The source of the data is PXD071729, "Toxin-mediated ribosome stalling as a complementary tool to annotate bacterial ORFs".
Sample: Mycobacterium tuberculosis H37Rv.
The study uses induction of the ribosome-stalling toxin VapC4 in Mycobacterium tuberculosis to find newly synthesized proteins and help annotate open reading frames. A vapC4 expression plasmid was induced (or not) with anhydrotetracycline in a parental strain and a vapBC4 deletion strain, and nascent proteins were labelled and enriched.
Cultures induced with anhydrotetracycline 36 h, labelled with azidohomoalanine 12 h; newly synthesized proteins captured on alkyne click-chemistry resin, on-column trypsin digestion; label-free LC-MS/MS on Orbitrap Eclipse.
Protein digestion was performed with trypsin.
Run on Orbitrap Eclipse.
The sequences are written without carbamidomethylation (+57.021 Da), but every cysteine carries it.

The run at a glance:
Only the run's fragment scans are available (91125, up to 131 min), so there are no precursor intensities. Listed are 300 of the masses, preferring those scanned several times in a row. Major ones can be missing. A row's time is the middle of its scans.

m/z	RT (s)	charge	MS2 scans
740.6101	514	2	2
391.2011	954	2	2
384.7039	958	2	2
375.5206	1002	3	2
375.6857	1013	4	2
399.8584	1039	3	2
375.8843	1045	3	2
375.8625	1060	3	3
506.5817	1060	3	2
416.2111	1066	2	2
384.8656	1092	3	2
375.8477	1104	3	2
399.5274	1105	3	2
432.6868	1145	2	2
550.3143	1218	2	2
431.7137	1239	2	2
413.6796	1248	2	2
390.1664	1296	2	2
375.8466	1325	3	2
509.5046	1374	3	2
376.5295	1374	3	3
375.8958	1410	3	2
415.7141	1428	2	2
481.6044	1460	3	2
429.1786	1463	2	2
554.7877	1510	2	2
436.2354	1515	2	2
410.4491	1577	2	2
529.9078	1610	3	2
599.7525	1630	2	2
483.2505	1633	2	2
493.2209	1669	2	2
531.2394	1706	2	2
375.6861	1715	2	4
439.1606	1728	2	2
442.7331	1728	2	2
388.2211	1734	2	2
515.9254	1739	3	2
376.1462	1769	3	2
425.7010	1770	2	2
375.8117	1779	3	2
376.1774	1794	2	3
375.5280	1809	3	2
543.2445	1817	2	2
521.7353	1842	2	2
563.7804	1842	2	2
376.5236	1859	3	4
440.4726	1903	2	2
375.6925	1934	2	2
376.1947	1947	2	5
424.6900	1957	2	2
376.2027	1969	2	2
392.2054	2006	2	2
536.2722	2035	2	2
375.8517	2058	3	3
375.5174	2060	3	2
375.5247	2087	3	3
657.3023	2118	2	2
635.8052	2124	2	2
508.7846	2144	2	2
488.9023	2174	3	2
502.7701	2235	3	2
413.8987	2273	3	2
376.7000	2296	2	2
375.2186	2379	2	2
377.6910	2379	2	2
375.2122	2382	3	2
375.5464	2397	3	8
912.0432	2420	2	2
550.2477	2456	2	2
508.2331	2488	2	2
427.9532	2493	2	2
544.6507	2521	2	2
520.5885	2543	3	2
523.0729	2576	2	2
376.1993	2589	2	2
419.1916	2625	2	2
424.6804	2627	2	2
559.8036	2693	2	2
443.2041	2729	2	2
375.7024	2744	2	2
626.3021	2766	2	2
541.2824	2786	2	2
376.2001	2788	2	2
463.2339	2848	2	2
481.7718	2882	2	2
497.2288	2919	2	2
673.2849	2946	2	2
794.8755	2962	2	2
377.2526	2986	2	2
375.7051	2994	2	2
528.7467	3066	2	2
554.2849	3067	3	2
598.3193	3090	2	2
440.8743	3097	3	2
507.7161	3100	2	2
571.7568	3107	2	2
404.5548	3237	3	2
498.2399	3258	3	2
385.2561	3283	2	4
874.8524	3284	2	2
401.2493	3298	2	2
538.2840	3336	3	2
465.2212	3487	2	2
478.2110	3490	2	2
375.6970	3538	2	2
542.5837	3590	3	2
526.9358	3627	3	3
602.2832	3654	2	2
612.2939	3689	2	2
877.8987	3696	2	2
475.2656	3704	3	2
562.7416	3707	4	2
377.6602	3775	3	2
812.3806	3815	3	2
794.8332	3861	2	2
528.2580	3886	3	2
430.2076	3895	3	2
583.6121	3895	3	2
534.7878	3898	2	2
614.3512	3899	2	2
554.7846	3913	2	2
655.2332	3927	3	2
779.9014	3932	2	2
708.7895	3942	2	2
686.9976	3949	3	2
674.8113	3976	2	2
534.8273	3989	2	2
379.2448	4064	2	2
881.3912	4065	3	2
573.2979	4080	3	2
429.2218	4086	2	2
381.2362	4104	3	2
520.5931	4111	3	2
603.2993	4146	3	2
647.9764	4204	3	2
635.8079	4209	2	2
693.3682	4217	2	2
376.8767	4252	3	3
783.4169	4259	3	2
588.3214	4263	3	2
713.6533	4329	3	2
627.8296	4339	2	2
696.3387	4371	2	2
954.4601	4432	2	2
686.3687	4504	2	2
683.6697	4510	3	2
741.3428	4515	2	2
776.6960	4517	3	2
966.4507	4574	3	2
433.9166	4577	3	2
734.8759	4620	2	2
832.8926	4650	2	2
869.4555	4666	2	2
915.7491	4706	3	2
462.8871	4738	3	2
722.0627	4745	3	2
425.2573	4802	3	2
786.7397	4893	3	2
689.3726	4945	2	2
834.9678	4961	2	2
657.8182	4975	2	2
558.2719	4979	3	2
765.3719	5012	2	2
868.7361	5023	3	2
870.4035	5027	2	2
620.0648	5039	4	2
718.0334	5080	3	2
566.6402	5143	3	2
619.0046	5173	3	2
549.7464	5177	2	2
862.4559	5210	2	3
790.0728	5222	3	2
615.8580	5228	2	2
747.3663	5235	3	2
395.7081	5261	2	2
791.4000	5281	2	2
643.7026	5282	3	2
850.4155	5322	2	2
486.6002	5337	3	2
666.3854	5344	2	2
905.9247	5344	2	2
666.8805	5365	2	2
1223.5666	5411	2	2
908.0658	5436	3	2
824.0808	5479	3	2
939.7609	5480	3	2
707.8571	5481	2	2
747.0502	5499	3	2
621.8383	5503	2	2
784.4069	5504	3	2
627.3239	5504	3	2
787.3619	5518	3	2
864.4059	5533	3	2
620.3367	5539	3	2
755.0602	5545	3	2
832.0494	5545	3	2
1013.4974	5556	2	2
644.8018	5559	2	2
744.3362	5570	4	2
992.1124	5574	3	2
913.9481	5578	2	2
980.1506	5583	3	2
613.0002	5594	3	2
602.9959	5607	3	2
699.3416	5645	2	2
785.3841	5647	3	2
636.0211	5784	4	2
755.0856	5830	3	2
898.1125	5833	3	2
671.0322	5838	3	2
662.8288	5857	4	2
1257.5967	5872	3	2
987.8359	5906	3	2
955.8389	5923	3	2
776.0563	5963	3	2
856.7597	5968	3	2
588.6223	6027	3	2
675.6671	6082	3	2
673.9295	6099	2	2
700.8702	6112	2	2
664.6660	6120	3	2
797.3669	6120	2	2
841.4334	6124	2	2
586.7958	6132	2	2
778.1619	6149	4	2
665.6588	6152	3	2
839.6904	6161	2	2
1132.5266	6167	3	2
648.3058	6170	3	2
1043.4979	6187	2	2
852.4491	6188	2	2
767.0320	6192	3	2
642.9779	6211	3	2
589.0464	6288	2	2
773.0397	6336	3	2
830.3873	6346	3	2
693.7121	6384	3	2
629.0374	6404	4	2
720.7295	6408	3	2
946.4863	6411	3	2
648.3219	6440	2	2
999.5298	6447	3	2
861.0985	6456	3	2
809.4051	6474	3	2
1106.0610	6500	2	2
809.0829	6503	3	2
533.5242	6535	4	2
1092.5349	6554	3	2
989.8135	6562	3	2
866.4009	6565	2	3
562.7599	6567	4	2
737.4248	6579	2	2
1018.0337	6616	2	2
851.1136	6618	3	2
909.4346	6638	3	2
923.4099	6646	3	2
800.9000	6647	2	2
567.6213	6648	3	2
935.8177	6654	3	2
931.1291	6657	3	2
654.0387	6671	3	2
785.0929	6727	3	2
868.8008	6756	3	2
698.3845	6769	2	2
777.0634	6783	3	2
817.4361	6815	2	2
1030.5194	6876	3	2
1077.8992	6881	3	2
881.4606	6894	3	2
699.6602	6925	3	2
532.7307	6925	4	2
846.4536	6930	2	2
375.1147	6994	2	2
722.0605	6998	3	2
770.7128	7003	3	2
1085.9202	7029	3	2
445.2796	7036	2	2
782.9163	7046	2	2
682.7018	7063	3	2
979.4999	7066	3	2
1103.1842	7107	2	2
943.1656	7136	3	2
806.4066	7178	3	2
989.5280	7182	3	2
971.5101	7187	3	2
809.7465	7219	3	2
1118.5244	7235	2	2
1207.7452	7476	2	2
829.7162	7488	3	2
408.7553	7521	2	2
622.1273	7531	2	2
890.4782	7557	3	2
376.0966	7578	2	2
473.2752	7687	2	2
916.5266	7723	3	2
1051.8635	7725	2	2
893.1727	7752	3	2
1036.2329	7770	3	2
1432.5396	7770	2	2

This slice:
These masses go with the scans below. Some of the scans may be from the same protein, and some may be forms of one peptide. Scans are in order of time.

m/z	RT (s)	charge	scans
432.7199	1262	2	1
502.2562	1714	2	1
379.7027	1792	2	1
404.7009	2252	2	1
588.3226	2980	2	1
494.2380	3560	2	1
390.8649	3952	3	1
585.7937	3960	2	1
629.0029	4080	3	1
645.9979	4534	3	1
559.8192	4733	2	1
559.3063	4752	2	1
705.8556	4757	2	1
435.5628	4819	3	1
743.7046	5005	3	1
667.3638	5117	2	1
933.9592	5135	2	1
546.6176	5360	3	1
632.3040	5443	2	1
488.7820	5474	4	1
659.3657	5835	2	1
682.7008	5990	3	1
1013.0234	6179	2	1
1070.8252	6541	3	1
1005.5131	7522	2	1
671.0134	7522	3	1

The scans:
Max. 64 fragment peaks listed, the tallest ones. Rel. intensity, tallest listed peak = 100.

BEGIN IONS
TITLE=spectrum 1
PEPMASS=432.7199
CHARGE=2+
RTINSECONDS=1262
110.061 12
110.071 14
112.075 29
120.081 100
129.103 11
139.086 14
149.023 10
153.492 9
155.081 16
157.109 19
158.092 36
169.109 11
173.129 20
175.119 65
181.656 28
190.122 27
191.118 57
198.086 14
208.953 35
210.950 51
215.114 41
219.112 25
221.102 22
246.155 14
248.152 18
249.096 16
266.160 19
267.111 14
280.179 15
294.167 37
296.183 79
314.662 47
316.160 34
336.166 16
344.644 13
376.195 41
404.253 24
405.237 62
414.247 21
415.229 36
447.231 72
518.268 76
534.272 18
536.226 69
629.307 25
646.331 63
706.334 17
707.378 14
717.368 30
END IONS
Possible sequences:
  FAQAAGGSR | 99%
Fragment assignments: 175.119: y1 | 376.195: y4 | 447.231: y5 | 518.268: y6 | 646.331: y7 | 717.368: y8 | 219.112: b2 | 157.109: y1-H2O | 158.092: y1-NH3 | 215.114: y5-H2O^2+ | 629.307: y7-NH3 | 314.662: y7-H2O^2+ | 191.118: a2 | 120.081: Imm-F

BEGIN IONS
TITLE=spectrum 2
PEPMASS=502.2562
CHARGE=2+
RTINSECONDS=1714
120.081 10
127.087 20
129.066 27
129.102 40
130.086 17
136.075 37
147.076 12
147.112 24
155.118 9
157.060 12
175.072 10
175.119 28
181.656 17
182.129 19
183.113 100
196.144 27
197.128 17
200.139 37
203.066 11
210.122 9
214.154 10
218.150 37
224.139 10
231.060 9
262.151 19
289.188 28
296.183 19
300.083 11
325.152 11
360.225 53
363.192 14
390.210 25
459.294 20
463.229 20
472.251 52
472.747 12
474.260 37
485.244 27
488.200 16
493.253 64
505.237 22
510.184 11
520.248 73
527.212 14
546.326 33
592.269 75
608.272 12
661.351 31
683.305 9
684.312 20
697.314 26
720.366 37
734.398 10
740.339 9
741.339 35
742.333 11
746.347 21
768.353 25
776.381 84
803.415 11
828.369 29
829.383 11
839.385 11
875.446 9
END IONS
Possible sequences:
  QVDDSVAAAK | 99%
Fragment assignments: 147.112: y1 | 218.150: y2 | 289.188: y3 | 360.225: y4 | 459.294: y5 | 546.326: y6 | 661.351: y7 | 776.381: y8 | 875.446: y9 | 129.102: y1-H2O | 130.086: y1-NH3 | 210.122: b2-H2O | 325.152: b3-H2O | 527.212: b5-H2O | 697.314: b7-H2O | 768.353: b8-H2O | 839.385: b9-H2O | 200.139: a2 | 493.253: parent-H2O^2+

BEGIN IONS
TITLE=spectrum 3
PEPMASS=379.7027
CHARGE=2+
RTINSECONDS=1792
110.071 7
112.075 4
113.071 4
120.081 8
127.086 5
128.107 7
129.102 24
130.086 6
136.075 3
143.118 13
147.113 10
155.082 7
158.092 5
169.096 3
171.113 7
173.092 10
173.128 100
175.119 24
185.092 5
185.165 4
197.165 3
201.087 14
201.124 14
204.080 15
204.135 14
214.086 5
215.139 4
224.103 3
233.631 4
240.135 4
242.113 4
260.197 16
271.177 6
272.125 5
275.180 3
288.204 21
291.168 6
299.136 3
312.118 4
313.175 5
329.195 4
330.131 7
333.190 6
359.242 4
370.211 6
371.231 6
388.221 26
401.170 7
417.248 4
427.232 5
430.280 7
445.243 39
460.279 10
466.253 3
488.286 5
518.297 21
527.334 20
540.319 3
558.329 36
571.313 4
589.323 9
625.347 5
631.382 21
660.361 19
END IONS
Possible sequences:
  CAPAALR | 90%
Fragment assignments: 175.119: y1 | 288.204: y2 | 359.242: y3 | 430.280: y4 | 527.334: y5 | 158.092: y1-NH3 | 271.177: y2-NH3 | 204.080: a2
Looks chimeric with: TVLGPSGK, charge 2, m/z 379.72; its peaks: 147.113: y1 | 201.124: b2 | 204.135: y2 | 291.168: y3 | 371.231: b4 | 388.221: y4 | 445.243: y5 | 558.329: y6

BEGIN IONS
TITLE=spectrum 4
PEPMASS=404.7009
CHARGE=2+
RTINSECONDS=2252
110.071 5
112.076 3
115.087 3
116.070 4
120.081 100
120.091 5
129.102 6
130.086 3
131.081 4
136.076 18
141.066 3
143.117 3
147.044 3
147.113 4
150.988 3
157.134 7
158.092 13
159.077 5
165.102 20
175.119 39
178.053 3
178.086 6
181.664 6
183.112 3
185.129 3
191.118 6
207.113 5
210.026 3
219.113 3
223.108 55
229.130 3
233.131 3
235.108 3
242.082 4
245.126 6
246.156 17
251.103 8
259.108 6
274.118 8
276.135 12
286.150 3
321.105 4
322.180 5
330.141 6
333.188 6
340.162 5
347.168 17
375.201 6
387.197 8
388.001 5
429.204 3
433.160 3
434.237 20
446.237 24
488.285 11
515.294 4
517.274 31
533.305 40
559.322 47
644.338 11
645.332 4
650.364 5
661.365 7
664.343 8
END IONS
Possible sequences:
  GSFAVGDR | 98%
Fragment assignments: 175.119: y1 | 347.168: y3 | 446.237: y4 | 517.274: y5 | 664.343: y6 | 158.092: y1-NH3 | 330.141: y3-NH3 | 274.118: b3-H2O | 375.201: int FAVG | 120.081: Imm-F

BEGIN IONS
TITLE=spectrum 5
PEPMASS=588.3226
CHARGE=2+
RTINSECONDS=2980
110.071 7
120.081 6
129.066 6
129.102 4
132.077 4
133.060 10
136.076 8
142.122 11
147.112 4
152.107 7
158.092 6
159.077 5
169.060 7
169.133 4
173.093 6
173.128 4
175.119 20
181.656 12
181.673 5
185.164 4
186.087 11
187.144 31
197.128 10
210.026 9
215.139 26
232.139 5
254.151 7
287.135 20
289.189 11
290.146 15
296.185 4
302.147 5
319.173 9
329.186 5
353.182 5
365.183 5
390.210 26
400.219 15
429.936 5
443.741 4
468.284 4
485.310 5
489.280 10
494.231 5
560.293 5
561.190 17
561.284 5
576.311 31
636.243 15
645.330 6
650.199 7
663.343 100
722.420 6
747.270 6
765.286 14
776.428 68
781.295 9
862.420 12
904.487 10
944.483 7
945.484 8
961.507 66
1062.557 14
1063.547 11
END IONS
Possible sequences:
  LTGQLSSVASGR | 99%
Fragment assignments: 175.119: y1 | 232.139: y2 | 319.173: y3 | 390.210: y4 | 489.280: y5 | 576.311: y6 | 663.343: y7 | 776.428: y8 | 904.487: y9 | 961.507: y10 | 1062.557: y11 | 215.139: b2 | 400.219: b4 | 158.092: y1-NH3 | 302.147: y3-NH3 | 645.330: y7-H2O | 443.741: y9-H2O^2+ | 944.483: y10-NH3 | 197.128: b2-H2O | 254.151: b3-H2O | 187.144: a2 | 159.077: int TG | 186.087: int GQ | 287.135: int TGQ | 945.484: y10-NH3 isotope

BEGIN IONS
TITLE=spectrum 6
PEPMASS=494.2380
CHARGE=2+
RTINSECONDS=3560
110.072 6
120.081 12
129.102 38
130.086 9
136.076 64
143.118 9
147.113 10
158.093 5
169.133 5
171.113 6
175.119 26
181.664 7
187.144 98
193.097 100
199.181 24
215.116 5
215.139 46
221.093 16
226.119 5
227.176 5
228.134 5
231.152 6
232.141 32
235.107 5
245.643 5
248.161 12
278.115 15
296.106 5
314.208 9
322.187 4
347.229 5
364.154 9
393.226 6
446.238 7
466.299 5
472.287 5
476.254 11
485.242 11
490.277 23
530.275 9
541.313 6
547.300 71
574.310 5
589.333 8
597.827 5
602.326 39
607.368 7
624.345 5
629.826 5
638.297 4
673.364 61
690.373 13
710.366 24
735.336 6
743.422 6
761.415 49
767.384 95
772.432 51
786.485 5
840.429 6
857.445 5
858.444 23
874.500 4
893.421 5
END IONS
Possible sequences:
  GYGYGPAFR | 99%
Fragment assignments: 175.119: y1 | 322.187: y2 | 393.226: y3 | 490.277: y4 | 245.643: y4^2+ | 547.300: y5 | 710.366: y6 | 767.384: y7 | 221.093: b2 | 278.115: b3 | 158.093: y1-NH3 | 530.275: y5-NH3 | 193.097: a2 | 226.119: int GPA | 120.081: Imm-F | 136.076: Imm-Y
Looks chimeric with: TLVAGVVDGR, charge 2, m/z 493.79; its peaks: 215.139: b2 | 232.141: y2 | 314.208: b3 | 446.238: y4 | 602.326: y6 | 673.364: y7 | 772.432: y8

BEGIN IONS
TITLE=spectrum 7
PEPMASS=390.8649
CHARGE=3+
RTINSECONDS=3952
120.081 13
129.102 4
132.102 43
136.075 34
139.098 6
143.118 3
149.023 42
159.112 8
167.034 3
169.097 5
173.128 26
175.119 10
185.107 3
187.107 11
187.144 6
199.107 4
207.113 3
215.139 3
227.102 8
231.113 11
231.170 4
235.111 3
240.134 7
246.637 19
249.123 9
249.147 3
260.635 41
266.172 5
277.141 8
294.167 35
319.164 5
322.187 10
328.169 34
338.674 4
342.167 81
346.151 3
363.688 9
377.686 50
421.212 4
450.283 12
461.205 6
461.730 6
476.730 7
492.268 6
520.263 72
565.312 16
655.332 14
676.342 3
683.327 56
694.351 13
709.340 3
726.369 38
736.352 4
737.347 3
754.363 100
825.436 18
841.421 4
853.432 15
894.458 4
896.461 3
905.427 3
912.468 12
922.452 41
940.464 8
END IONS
Possible sequences:
  SLEFEDKFR | 90%
Fragment assignments: 175.119: y1 | 322.187: y2 | 450.283: y3 | 565.312: y4 | 694.351: y5 | 841.421: y6 | 421.212: y6^2+ | 676.342: y5-H2O | 338.674: y5-H2O^2+ | 476.730: y7-H2O^2+ | 173.128: a2 | 120.081: Imm-F

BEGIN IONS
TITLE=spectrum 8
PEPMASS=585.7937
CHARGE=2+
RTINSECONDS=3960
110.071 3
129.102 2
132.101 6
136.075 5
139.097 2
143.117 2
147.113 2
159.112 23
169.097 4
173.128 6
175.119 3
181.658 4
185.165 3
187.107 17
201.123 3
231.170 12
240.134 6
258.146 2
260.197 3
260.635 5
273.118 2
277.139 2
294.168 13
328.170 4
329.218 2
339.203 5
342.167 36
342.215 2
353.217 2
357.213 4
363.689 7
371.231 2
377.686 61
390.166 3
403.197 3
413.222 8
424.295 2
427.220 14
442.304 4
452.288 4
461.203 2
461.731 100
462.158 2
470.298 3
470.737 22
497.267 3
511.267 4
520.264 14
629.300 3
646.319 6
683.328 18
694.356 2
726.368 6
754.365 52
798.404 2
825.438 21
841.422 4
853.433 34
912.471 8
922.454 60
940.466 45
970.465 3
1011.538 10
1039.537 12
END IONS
The same neutral mass as scan 7, in a different charge state and at about the same time. The peaks in common include that scan's y1, y5 and y6.
Possible sequences:
  SLEFEDKFR | 90%
Fragment assignments: 175.119: y1 | 694.356: y5 | 841.422: y6 | 970.465: y7 | 201.123: b2 | 173.128: a2

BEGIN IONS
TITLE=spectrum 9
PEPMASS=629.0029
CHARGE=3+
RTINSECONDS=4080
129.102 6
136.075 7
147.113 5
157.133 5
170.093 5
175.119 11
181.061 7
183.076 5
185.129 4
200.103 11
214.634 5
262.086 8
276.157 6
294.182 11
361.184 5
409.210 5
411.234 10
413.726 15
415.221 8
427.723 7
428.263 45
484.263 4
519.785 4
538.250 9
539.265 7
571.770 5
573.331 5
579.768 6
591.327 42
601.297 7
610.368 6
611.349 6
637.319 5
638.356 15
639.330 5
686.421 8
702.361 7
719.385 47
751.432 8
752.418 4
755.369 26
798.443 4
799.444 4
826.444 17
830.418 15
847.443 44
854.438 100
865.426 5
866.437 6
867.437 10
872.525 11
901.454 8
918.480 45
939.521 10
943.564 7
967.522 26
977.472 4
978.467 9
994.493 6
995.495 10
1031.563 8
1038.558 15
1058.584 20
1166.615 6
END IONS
Possible sequences:
  TDIRDPGVIAQQYPGVR | 99%
Fragment assignments: 175.119: y1 | 428.263: y4 | 214.634: y4^2+ | 591.327: y5 | 719.385: y6 | 847.443: y7 | 918.480: y8 | 1031.563: y9 | 601.297: b5 | 755.369: b7 | 854.438: b8 | 427.723: b8^2+ | 967.522: b9 | 484.263: b9^2+ | 1038.558: b10 | 519.785: b10^2+ | 1166.615: b11 | 411.234: y4-NH3 | 702.361: y6-NH3 | 830.418: y7-NH3 | 901.454: y8-NH3 | 826.444: y15-NH3^2+ | 639.330: b12-NH3^2+ | 939.521: a9 | 157.133: int IA-CO | 185.129: int IA | 200.103: int AQ | 136.075: Imm-Y
Looks chimeric with: NM[Oxidation]QDLVEDFK, charge 2, m/z 627.79; its peaks: 147.113: y1 | 262.086: b2 | 294.182: y2 | 409.210: y3 | 538.250: y4 | 637.319: y5 | 865.426: y7

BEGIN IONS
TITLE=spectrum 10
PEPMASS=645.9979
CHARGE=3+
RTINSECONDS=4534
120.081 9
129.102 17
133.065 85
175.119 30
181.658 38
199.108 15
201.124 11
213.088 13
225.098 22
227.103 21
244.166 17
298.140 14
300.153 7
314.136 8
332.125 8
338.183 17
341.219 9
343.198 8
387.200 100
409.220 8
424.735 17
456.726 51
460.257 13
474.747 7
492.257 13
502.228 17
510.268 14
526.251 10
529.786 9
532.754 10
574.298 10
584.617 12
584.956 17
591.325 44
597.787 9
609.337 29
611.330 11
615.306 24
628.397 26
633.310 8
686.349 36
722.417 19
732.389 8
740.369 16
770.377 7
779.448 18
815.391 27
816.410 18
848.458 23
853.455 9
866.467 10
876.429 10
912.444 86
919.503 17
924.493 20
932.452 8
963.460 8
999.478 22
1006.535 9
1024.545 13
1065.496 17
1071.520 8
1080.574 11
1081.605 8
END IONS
Possible sequences:
  SHIATVLGSASPEAIDPDR | 99%
Fragment assignments: 175.119: y1 | 387.200: y3 | 502.228: y4 | 615.306: y5 | 686.349: y6 | 815.391: y7 | 912.444: y8 | 456.726: y8^2+ | 999.478: y9 | 225.098: b2 | 338.183: b3 | 409.220: b4 | 510.268: b5 | 609.337: b6 | 722.417: b7 | 779.448: b8 | 866.467: b9 | 1024.545: b11 | 492.257: b5-H2O | 591.325: b6-H2O | 848.458: b9-H2O | 424.735: b9-H2O^2+ | 919.503: b10-H2O | 460.257: b10-H2O^2+ | 1006.535: b11-H2O | 199.108: int PE-CO | 201.124: int TV | 213.088: int DP | 227.103: int PE | 298.140: int PEA | 314.136: int SPE | 526.251: int PEAID

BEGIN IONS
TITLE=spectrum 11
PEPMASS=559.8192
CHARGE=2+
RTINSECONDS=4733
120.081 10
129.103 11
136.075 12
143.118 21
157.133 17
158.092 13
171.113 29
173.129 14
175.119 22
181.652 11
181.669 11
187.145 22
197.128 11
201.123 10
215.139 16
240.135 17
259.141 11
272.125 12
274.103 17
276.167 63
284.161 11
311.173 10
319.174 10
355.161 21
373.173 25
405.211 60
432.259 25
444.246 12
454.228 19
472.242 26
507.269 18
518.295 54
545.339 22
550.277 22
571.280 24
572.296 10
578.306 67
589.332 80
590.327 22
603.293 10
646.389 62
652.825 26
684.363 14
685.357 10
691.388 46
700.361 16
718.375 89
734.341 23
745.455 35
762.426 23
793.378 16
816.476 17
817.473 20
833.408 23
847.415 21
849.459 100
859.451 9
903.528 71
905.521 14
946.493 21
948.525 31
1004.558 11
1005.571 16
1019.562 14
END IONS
Possible sequences:
  VAVSAIAANFR | 99%
Fragment assignments: 175.119: y1 | 507.269: y4 | 578.306: y5 | 691.388: y6 | 762.426: y7 | 849.459: y8 | 948.525: y9 | 1019.562: y10 | 171.113: b2 | 158.092: y1-NH3 | 143.118: a2 | 120.081: Imm-F
Looks chimeric with: LTSAVTLLSGR, charge 2, m/z 559.33; its peaks: 215.139: b2 | 319.174: y3 | 432.259: y4 | 545.339: y5 | 646.389: y6 | 745.455: y7 | 903.528: y9

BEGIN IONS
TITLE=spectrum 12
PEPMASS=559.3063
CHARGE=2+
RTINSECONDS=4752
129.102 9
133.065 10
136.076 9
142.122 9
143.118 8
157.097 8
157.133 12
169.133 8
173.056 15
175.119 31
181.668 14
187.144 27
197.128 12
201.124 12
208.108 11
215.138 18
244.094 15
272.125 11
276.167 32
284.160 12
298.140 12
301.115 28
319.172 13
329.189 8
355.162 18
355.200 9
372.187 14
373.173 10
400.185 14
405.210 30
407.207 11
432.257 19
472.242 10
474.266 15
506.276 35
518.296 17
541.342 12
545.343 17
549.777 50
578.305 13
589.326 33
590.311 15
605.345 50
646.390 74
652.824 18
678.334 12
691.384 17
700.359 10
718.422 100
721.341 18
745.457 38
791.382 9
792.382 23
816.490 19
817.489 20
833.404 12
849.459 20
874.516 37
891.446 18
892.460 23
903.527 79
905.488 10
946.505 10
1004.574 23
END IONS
Possible sequences:
  DGAGVLVVMTR | 99%
Fragment assignments: 175.119: y1 | 276.167: y2 | 407.207: y3 | 506.276: y4 | 605.345: y5 | 718.422: y6 | 817.489: y7 | 874.516: y8 | 173.056: b2 | 244.094: b3 | 301.115: b4 | 400.185: b5 | 372.187: a5
Looks chimeric with: LTSAVTLLSGR, charge 2, m/z 559.33; its peaks: 215.138: b2 | 319.172: y3 | 432.257: y4 | 545.343: y5 | 646.390: y6 | 745.457: y7 | 816.490: y8 | 903.527: y9 | 1004.574: y10

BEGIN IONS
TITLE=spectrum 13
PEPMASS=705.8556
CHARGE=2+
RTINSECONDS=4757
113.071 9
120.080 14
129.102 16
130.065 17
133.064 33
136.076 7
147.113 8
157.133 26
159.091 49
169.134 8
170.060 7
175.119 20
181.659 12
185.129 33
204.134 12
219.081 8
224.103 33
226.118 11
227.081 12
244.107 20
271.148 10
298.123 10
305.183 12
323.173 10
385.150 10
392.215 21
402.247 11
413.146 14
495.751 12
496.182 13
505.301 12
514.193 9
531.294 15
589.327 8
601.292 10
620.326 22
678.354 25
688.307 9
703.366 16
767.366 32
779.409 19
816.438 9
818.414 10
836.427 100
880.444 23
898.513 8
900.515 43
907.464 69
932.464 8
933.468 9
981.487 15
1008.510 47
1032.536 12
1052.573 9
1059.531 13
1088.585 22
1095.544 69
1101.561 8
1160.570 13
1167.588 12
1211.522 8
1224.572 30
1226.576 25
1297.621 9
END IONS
Possible sequences:
  LAMSTAGTFENLR | 99%
Fragment assignments: 175.119: y1 | 402.247: y3 | 531.294: y4 | 678.354: y5 | 779.409: y6 | 836.427: y7 | 907.464: y8 | 1008.510: y9 | 1095.544: y10 | 1226.576: y11 | 1297.621: y12 | 185.129: b2 | 818.414: y7-H2O | 495.751: y9-H2O^2+ | 157.133: a2 | 219.081: int MS | 120.080: Imm-F

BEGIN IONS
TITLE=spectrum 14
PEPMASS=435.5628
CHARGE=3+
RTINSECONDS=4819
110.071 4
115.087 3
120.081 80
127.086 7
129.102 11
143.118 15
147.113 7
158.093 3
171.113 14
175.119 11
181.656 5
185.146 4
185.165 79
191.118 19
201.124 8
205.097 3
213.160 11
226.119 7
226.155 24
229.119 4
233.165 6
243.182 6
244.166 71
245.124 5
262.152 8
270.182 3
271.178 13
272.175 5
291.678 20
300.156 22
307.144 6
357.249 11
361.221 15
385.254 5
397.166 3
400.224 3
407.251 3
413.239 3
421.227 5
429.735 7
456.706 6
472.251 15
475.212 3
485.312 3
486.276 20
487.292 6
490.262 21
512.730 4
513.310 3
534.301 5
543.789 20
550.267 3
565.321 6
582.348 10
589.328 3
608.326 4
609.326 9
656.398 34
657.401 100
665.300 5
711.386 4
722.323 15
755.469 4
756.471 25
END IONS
Possible sequences:
  AFDLFEPGRPR | 99%
Fragment assignments: 175.119: y1 | 272.175: y2 | 582.348: y5 | 291.678: y5^2+ | 711.386: y6 | 429.735: y7^2+ | 486.276: y8^2+ | 543.789: y9^2+ | 158.093: y1-NH3 | 565.321: y5-NH3 | 608.326: y10-H2O^2+ | 191.118: a2 | 120.081: Imm-F
Looks chimeric with: LVGIELPK, charge 2, m/z 434.78; its peaks: 147.113: y1 | 213.160: b2 | 244.166: y2 | 270.182: b3 | 357.249: y3 | 656.398: y6 | 755.469: y7

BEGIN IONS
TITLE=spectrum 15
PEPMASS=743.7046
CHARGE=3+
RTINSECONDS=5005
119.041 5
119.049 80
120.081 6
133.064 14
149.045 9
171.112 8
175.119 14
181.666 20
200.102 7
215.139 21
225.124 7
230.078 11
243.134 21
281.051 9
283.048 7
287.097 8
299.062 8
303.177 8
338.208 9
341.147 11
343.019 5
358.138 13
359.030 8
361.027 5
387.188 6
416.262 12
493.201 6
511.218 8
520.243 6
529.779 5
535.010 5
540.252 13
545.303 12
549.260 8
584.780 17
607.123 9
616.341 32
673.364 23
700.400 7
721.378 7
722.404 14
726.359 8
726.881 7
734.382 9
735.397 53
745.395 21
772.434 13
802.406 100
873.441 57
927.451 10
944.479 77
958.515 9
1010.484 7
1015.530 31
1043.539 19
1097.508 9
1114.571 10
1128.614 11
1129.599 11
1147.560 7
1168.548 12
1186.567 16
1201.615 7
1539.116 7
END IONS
Possible sequences:
  ELLGSSPQDTSAVAAGEAELQR | 99%
Fragment assignments: 175.119: y1 | 303.177: y2 | 416.262: y3 | 545.303: y4 | 616.341: y5 | 802.406: y7 | 873.441: y8 | 944.479: y9 | 1043.539: y10 | 1114.571: y11 | 1201.615: y12 | 243.134: b2 | 927.451: b9 | 1186.567: b12 | 225.124: b2-H2O | 338.208: b3-H2O | 1010.484: b10-H2O | 1097.508: b11-H2O | 1168.548: b12-H2O | 215.139: a2 | 171.112: int LG | 200.102: int AAG | 341.147: int PQD
Looks chimeric with: NDGALGWVGTSPVGR, charge 2, m/z 743.38; its peaks: 230.078: b2 | 287.097: b3 | 358.138: b4 | 673.364: y7 | 772.434: y8 | 958.515: y9 | 1015.530: y10 | 1128.614: y11

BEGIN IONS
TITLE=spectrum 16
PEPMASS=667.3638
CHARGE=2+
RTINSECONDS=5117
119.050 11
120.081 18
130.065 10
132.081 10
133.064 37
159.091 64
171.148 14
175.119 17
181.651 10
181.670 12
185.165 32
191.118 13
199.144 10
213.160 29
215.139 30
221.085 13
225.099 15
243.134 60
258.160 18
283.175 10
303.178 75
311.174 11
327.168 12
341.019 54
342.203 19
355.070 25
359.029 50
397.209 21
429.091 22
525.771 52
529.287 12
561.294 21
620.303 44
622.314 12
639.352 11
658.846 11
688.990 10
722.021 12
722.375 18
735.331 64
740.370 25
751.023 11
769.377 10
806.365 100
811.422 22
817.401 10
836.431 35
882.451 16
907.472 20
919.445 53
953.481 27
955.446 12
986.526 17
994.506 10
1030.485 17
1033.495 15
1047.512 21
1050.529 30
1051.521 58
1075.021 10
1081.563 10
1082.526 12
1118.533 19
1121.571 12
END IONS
Possible sequences:
  LVAPGGVFLEM[Oxidation]GK | 90%
Fragment assignments: 740.370: y6 | 953.481: y9 | 1050.529: y10 | 525.771: y10^2+ | 1121.571: y11 | 561.294: y11^2+ | 213.160: b2 | 1033.495: y10-NH3 | 529.287: y11-CH4SO^2+ | 185.165: a2 | 658.846: parent-NH3^2+ | 120.081: Imm-F
Looks chimeric with: LEVVDPSAAAQLADTTDQR, charge 3, m/z 667.34; its peaks: 175.119: y1 | 243.134: b2 | 303.178: y2 | 342.203: b3 | 620.303: y5 | 735.331: y6 | 806.365: y7 | 811.422: b8 | 1047.512: y9 | 1081.563: b11

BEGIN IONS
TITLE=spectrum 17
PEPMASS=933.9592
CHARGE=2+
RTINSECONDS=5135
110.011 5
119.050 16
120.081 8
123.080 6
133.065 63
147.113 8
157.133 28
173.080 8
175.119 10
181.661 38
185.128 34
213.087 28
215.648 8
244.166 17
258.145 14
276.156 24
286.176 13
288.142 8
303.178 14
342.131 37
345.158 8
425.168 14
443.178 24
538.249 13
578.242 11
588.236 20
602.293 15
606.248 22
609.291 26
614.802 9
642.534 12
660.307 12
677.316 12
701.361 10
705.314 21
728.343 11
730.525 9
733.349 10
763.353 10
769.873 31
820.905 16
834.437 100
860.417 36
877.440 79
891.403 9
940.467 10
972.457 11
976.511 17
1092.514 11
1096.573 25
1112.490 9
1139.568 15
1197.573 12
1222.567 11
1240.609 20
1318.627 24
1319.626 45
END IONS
Possible sequences:
  VMGLFPEGTGTVASTDQR with an M+1 precursor | 80%
Fragment assignments: 175.119: y1 | 303.178: y2 | 677.316: y6 | 877.440: y8 | 1092.514: y11 | 1318.627: y13 | 733.349: y14^2+ | 288.142: b3 | 860.417: y8-NH3 | 538.249: y11-NH3^2+ | 602.293: y12-H2O^2+ | 258.145: int GTV | 120.081: Imm-F | 1319.626: y13 isotope

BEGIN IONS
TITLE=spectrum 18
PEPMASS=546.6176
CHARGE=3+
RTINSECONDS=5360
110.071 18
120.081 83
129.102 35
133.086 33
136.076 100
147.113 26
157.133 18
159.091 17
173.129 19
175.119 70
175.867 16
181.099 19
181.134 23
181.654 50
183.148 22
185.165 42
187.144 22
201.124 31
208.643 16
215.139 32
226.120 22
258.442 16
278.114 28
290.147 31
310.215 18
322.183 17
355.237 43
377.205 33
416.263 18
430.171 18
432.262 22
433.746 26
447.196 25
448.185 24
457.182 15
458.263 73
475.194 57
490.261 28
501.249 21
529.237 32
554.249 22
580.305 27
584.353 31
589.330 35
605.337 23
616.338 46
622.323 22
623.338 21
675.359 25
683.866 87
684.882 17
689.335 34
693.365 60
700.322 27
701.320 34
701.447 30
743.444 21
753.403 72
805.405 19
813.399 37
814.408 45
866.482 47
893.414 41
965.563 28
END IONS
Possible sequences:
  GDVGTGWVLHAEGALR | 90%
Fragment assignments: 175.119: y1 | 416.263: y4 | 616.338: y6 | 753.403: y7 | 377.205: y7^2+ | 866.482: y8 | 433.746: y8^2+ | 965.563: y9 | 683.866: y13^2+ | 675.359: y13-NH3^2+ | 110.071: Imm-H | 159.091: Imm-W

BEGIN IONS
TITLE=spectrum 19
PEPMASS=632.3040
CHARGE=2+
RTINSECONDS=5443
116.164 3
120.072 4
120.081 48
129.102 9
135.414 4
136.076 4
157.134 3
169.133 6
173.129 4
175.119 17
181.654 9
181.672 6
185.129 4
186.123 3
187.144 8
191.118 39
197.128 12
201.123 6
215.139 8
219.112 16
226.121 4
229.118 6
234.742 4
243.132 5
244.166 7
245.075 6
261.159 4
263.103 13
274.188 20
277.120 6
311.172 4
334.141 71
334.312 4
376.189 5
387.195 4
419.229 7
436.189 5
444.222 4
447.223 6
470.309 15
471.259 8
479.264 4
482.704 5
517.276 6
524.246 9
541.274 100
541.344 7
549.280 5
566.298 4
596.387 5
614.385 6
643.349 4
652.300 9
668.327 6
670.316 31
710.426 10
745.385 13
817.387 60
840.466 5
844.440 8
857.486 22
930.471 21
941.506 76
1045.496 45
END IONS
Possible sequences:
  AFDLFEPGPDR | 99%
Fragment assignments: 175.119: y1 | 387.195: y3 | 444.222: y4 | 541.274: y5 | 670.316: y6 | 817.387: y7 | 930.471: y8 | 1045.496: y9 | 219.112: b2 | 334.141: b3 | 447.223: b4 | 524.246: y5-NH3 | 652.300: y6-H2O | 191.118: a2 | 419.229: a4 | 201.123: int DL-CO | 229.118: int DL | 261.159: int LF | 263.103: int FD | 277.120: int FE | 376.189: int FDL | 120.081: Imm-F
Looks chimeric with: TLGKPVNFVPVIDQDVR, charge 3, m/z 633.02; its peaks: 215.139: b2 | 274.188: y2 | 517.276: y4 | 745.385: y6 | 857.486: b8 | 941.506: y8

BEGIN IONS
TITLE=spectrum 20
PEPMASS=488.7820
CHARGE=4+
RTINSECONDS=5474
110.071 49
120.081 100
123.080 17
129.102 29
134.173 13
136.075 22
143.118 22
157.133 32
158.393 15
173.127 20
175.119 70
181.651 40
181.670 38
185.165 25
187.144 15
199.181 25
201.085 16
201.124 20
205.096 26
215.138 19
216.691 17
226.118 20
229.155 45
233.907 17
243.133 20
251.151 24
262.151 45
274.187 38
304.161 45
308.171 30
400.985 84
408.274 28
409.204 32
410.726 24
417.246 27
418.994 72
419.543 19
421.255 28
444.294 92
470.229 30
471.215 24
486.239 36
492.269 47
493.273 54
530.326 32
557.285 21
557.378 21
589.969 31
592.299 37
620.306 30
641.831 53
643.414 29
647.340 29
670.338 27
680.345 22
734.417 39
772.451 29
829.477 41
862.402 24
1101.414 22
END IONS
Possible sequences:
  LHGLPEAEQHAVLLGLVR | 99%
Fragment assignments: 175.119: y1 | 274.187: y2 | 444.294: y4 | 557.378: y5 | 251.151: b2 | 308.171: b3 | 421.255: b4 | 647.340: b6 | 592.299: b11^2+ | 641.831: b12^2+ | 110.071: Imm-H

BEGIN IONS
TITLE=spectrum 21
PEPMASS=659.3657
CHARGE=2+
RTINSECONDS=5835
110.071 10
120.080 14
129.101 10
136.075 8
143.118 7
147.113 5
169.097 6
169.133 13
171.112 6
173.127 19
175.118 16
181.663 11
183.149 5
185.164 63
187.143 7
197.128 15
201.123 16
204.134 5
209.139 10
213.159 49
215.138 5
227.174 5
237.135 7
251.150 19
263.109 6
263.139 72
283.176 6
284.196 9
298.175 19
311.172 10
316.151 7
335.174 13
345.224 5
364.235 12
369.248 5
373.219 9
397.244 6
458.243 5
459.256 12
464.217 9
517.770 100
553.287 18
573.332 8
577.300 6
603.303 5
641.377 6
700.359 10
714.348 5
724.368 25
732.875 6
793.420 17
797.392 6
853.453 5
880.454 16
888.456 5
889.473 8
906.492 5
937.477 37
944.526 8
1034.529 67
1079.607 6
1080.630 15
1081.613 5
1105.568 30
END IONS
Compared with scan 16, the neutral mass is about 16.00 Da lighter. Shared peaks include scan 16's b2. Shifted by that mass, divided by the ion's charge: that scan's y6 to 724.368, y9 to 937.477, y10 to 1034.529, y10^2+ to 517.770, y11 to 1105.568.
Possible sequences:
  LVAPGGVFLEMGK | 99%
Fragment assignments: 147.113: y1 | 204.134: y2 | 335.174: y3 | 464.217: y4 | 577.300: y5 | 724.368: y6 | 880.454: y8 | 937.477: y9 | 1034.529: y10 | 517.770: y10^2+ | 1105.568: y11 | 553.287: y11^2+ | 213.159: b2 | 284.196: b3 | 129.101: y1-H2O | 185.164: a2 | 143.118: int VA-CO | 169.097: int AP | 171.112: int VA | 311.172: int PGGV | 120.080: Imm-F

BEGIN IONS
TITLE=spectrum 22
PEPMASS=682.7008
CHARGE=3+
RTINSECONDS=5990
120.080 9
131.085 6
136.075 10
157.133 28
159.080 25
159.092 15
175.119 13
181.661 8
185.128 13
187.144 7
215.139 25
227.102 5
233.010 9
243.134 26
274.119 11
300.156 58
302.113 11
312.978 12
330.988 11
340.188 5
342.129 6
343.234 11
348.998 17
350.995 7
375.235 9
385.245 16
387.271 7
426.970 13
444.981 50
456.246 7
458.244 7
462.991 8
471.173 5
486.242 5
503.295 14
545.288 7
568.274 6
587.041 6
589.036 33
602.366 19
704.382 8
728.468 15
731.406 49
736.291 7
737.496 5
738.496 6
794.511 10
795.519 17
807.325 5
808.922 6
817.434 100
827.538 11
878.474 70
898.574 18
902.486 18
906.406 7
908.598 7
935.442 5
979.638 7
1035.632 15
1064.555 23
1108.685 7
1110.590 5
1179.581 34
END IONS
Possible sequences:
  LEGLPEDEQHAVLLDLVR | 99%
Fragment assignments: 175.119: y1 | 387.271: y3 | 728.468: y6 | 827.538: y7 | 898.574: y8 | 1035.632: y9 | 704.382: y12^2+ | 817.434: y14^2+ | 902.486: y16^2+ | 243.134: b2 | 300.156: b3 | 808.922: y14-NH3^2+ | 215.139: a2 | 340.188: int LPE | 342.129: int PED | 471.173: int PEDE | 736.291: int PEDEQH
Looks chimeric with: ALDWFEVQSIR, charge 2, m/z 682.35; its peaks: 185.128: b2 | 375.235: y3 | 503.295: y4 | 602.366: y5 | 731.406: y6 | 878.474: y7 | 1064.555: y8 | 1179.581: y9

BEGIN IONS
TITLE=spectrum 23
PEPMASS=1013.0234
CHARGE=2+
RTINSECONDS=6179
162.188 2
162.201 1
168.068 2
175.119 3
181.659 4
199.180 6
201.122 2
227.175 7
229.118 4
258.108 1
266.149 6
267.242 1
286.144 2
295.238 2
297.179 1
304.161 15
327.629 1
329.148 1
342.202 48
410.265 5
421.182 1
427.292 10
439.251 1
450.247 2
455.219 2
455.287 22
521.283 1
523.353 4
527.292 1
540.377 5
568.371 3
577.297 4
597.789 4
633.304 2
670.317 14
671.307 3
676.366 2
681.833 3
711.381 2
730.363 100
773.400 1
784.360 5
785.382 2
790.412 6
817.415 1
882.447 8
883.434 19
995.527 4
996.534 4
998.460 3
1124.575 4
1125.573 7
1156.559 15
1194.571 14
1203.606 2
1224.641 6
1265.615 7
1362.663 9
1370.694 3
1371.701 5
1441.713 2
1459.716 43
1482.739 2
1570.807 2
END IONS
Possible sequences:
  AVVGEAQFVELPTYAFQR | 90%
Fragment assignments: 175.119: y1 | 450.247: y3 | 521.283: y4 | 785.382: y6 | 882.447: y7 | 995.527: y8 | 1124.575: y9 | 1370.694: y11 | 527.292: b6 | 1125.573: b11-H2O | 996.534: y8 isotope

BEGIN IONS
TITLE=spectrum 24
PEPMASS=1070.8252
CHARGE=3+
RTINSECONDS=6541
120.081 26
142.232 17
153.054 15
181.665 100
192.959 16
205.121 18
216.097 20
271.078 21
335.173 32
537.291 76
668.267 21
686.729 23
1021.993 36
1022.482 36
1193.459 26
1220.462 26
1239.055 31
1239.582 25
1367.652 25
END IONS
Possible sequences:
  TGGFVDGVGDFDPAFFGVGPSEALAM[Oxidation]DPQHR with an M+1 precursor | 60%
Fragment assignments: 537.291: y4 | 1367.652: y12 | 1021.993: y19^2+ | 1239.055: y23^2+ | 216.097: b3 | 120.081: Imm-F

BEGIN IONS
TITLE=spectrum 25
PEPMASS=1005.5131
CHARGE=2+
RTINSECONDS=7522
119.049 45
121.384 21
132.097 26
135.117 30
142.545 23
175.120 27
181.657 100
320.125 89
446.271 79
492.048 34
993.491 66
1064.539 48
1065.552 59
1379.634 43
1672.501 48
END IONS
Possible sequences:
  GFDVVLDSLAGEFVDASLR | 90%
Fragment assignments: 175.120: y1 | 446.271: y4 | 993.491: y9 | 1064.539: y10 | 320.125: b3 | 1065.552: y10 isotope

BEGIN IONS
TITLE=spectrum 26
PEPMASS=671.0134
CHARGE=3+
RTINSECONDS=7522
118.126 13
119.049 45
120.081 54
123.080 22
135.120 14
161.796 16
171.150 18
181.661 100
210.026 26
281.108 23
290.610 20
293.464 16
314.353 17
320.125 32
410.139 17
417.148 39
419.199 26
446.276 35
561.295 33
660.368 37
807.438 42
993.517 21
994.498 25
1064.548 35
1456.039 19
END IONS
Possible sequences:
  GFDVVLDSLAGEFVDASLR with an M+1 precursor | 90%
Fragment assignments: 446.276: y4 | 561.295: y5 | 660.368: y6 | 807.438: y7 | 993.517: y9 | 1064.548: y10 | 320.125: b3 | 419.199: b4 | 120.081: Imm-F

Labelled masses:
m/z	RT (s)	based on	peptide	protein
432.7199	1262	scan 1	FAQAAGGSR	pks12
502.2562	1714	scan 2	QVDDSVAAAK	pks12
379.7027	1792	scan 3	CAPAALR	pks12
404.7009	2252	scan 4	GSFAVGDR	pks12
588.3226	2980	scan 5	LTGQLSSVASGR	pks12
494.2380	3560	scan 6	GYGYGPAFR	pks12
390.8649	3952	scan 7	SLEFEDKFR	pks12
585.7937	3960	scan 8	SLEFEDKFR	pks12
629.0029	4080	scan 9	TDIRDPGVIAQQYPGVR	pks12
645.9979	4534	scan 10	SHIATVLGSASPEAIDPDR	pks12
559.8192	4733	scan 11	VAVSAIAANFR	pks12
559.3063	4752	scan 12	DGAGVLVVMTR	pks12
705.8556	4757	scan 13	LAMSTAGTFENLR	pks12
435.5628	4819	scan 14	AFDLFEPGRPR	pks12
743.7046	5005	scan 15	ELLGSSPQDTSAVAAGEAELQR	pks12
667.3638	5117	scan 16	LVAPGGVFLEM[Oxidation]GK	pks12
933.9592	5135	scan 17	VMGLFPEGTGTVASTDQR with an M+1 precursor (uncertain)	pks12, if the peptide is right
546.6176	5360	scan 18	GDVGTGWVLHAEGALR	pks12
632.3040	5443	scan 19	AFDLFEPGPDR	pks12
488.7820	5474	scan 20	LHGLPEAEQHAVLLGLVR	pks12
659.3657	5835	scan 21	LVAPGGVFLEMGK	pks12
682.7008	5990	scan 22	LEGLPEDEQHAVLLDLVR	pks12
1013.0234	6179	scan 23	AVVGEAQFVELPTYAFQR	pks12
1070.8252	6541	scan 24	TGGFVDGVGDFDPAFFGVGPSEALAM[Oxidation]DPQHR with an M+1 precursor (uncertain)	pks12, if the peptide is right
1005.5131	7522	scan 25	GFDVVLDSLAGEFVDASLR	pks12
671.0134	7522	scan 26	GFDVVLDSLAGEFVDASLR with an M+1 precursor	pks12

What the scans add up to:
- Scans 1, 2, 3, 4, 5, 6, 7, 8, 9, 10, 11, 12, 13, 14, 15, 16, 18, 19, 20, 21, 22, 23, 25 and 26: 21 peptides of Mycoketide-CoA synthase (pks12, I6XD69). These scans cover residues 1547-1555, 1562-1610, 1613-1623, 1935-1944, 1953-1970, 2197-2208, 2834-2842, 2899-2916, 3041-3056, 3090-3098, 3289-3299, 3389-3401, 3419-3429, 3461-3468, 3643-3653, 3682-3688, 3985-4021 and 4069-4090 of its 4151 residues. Scans 17 and 24 may belong here too.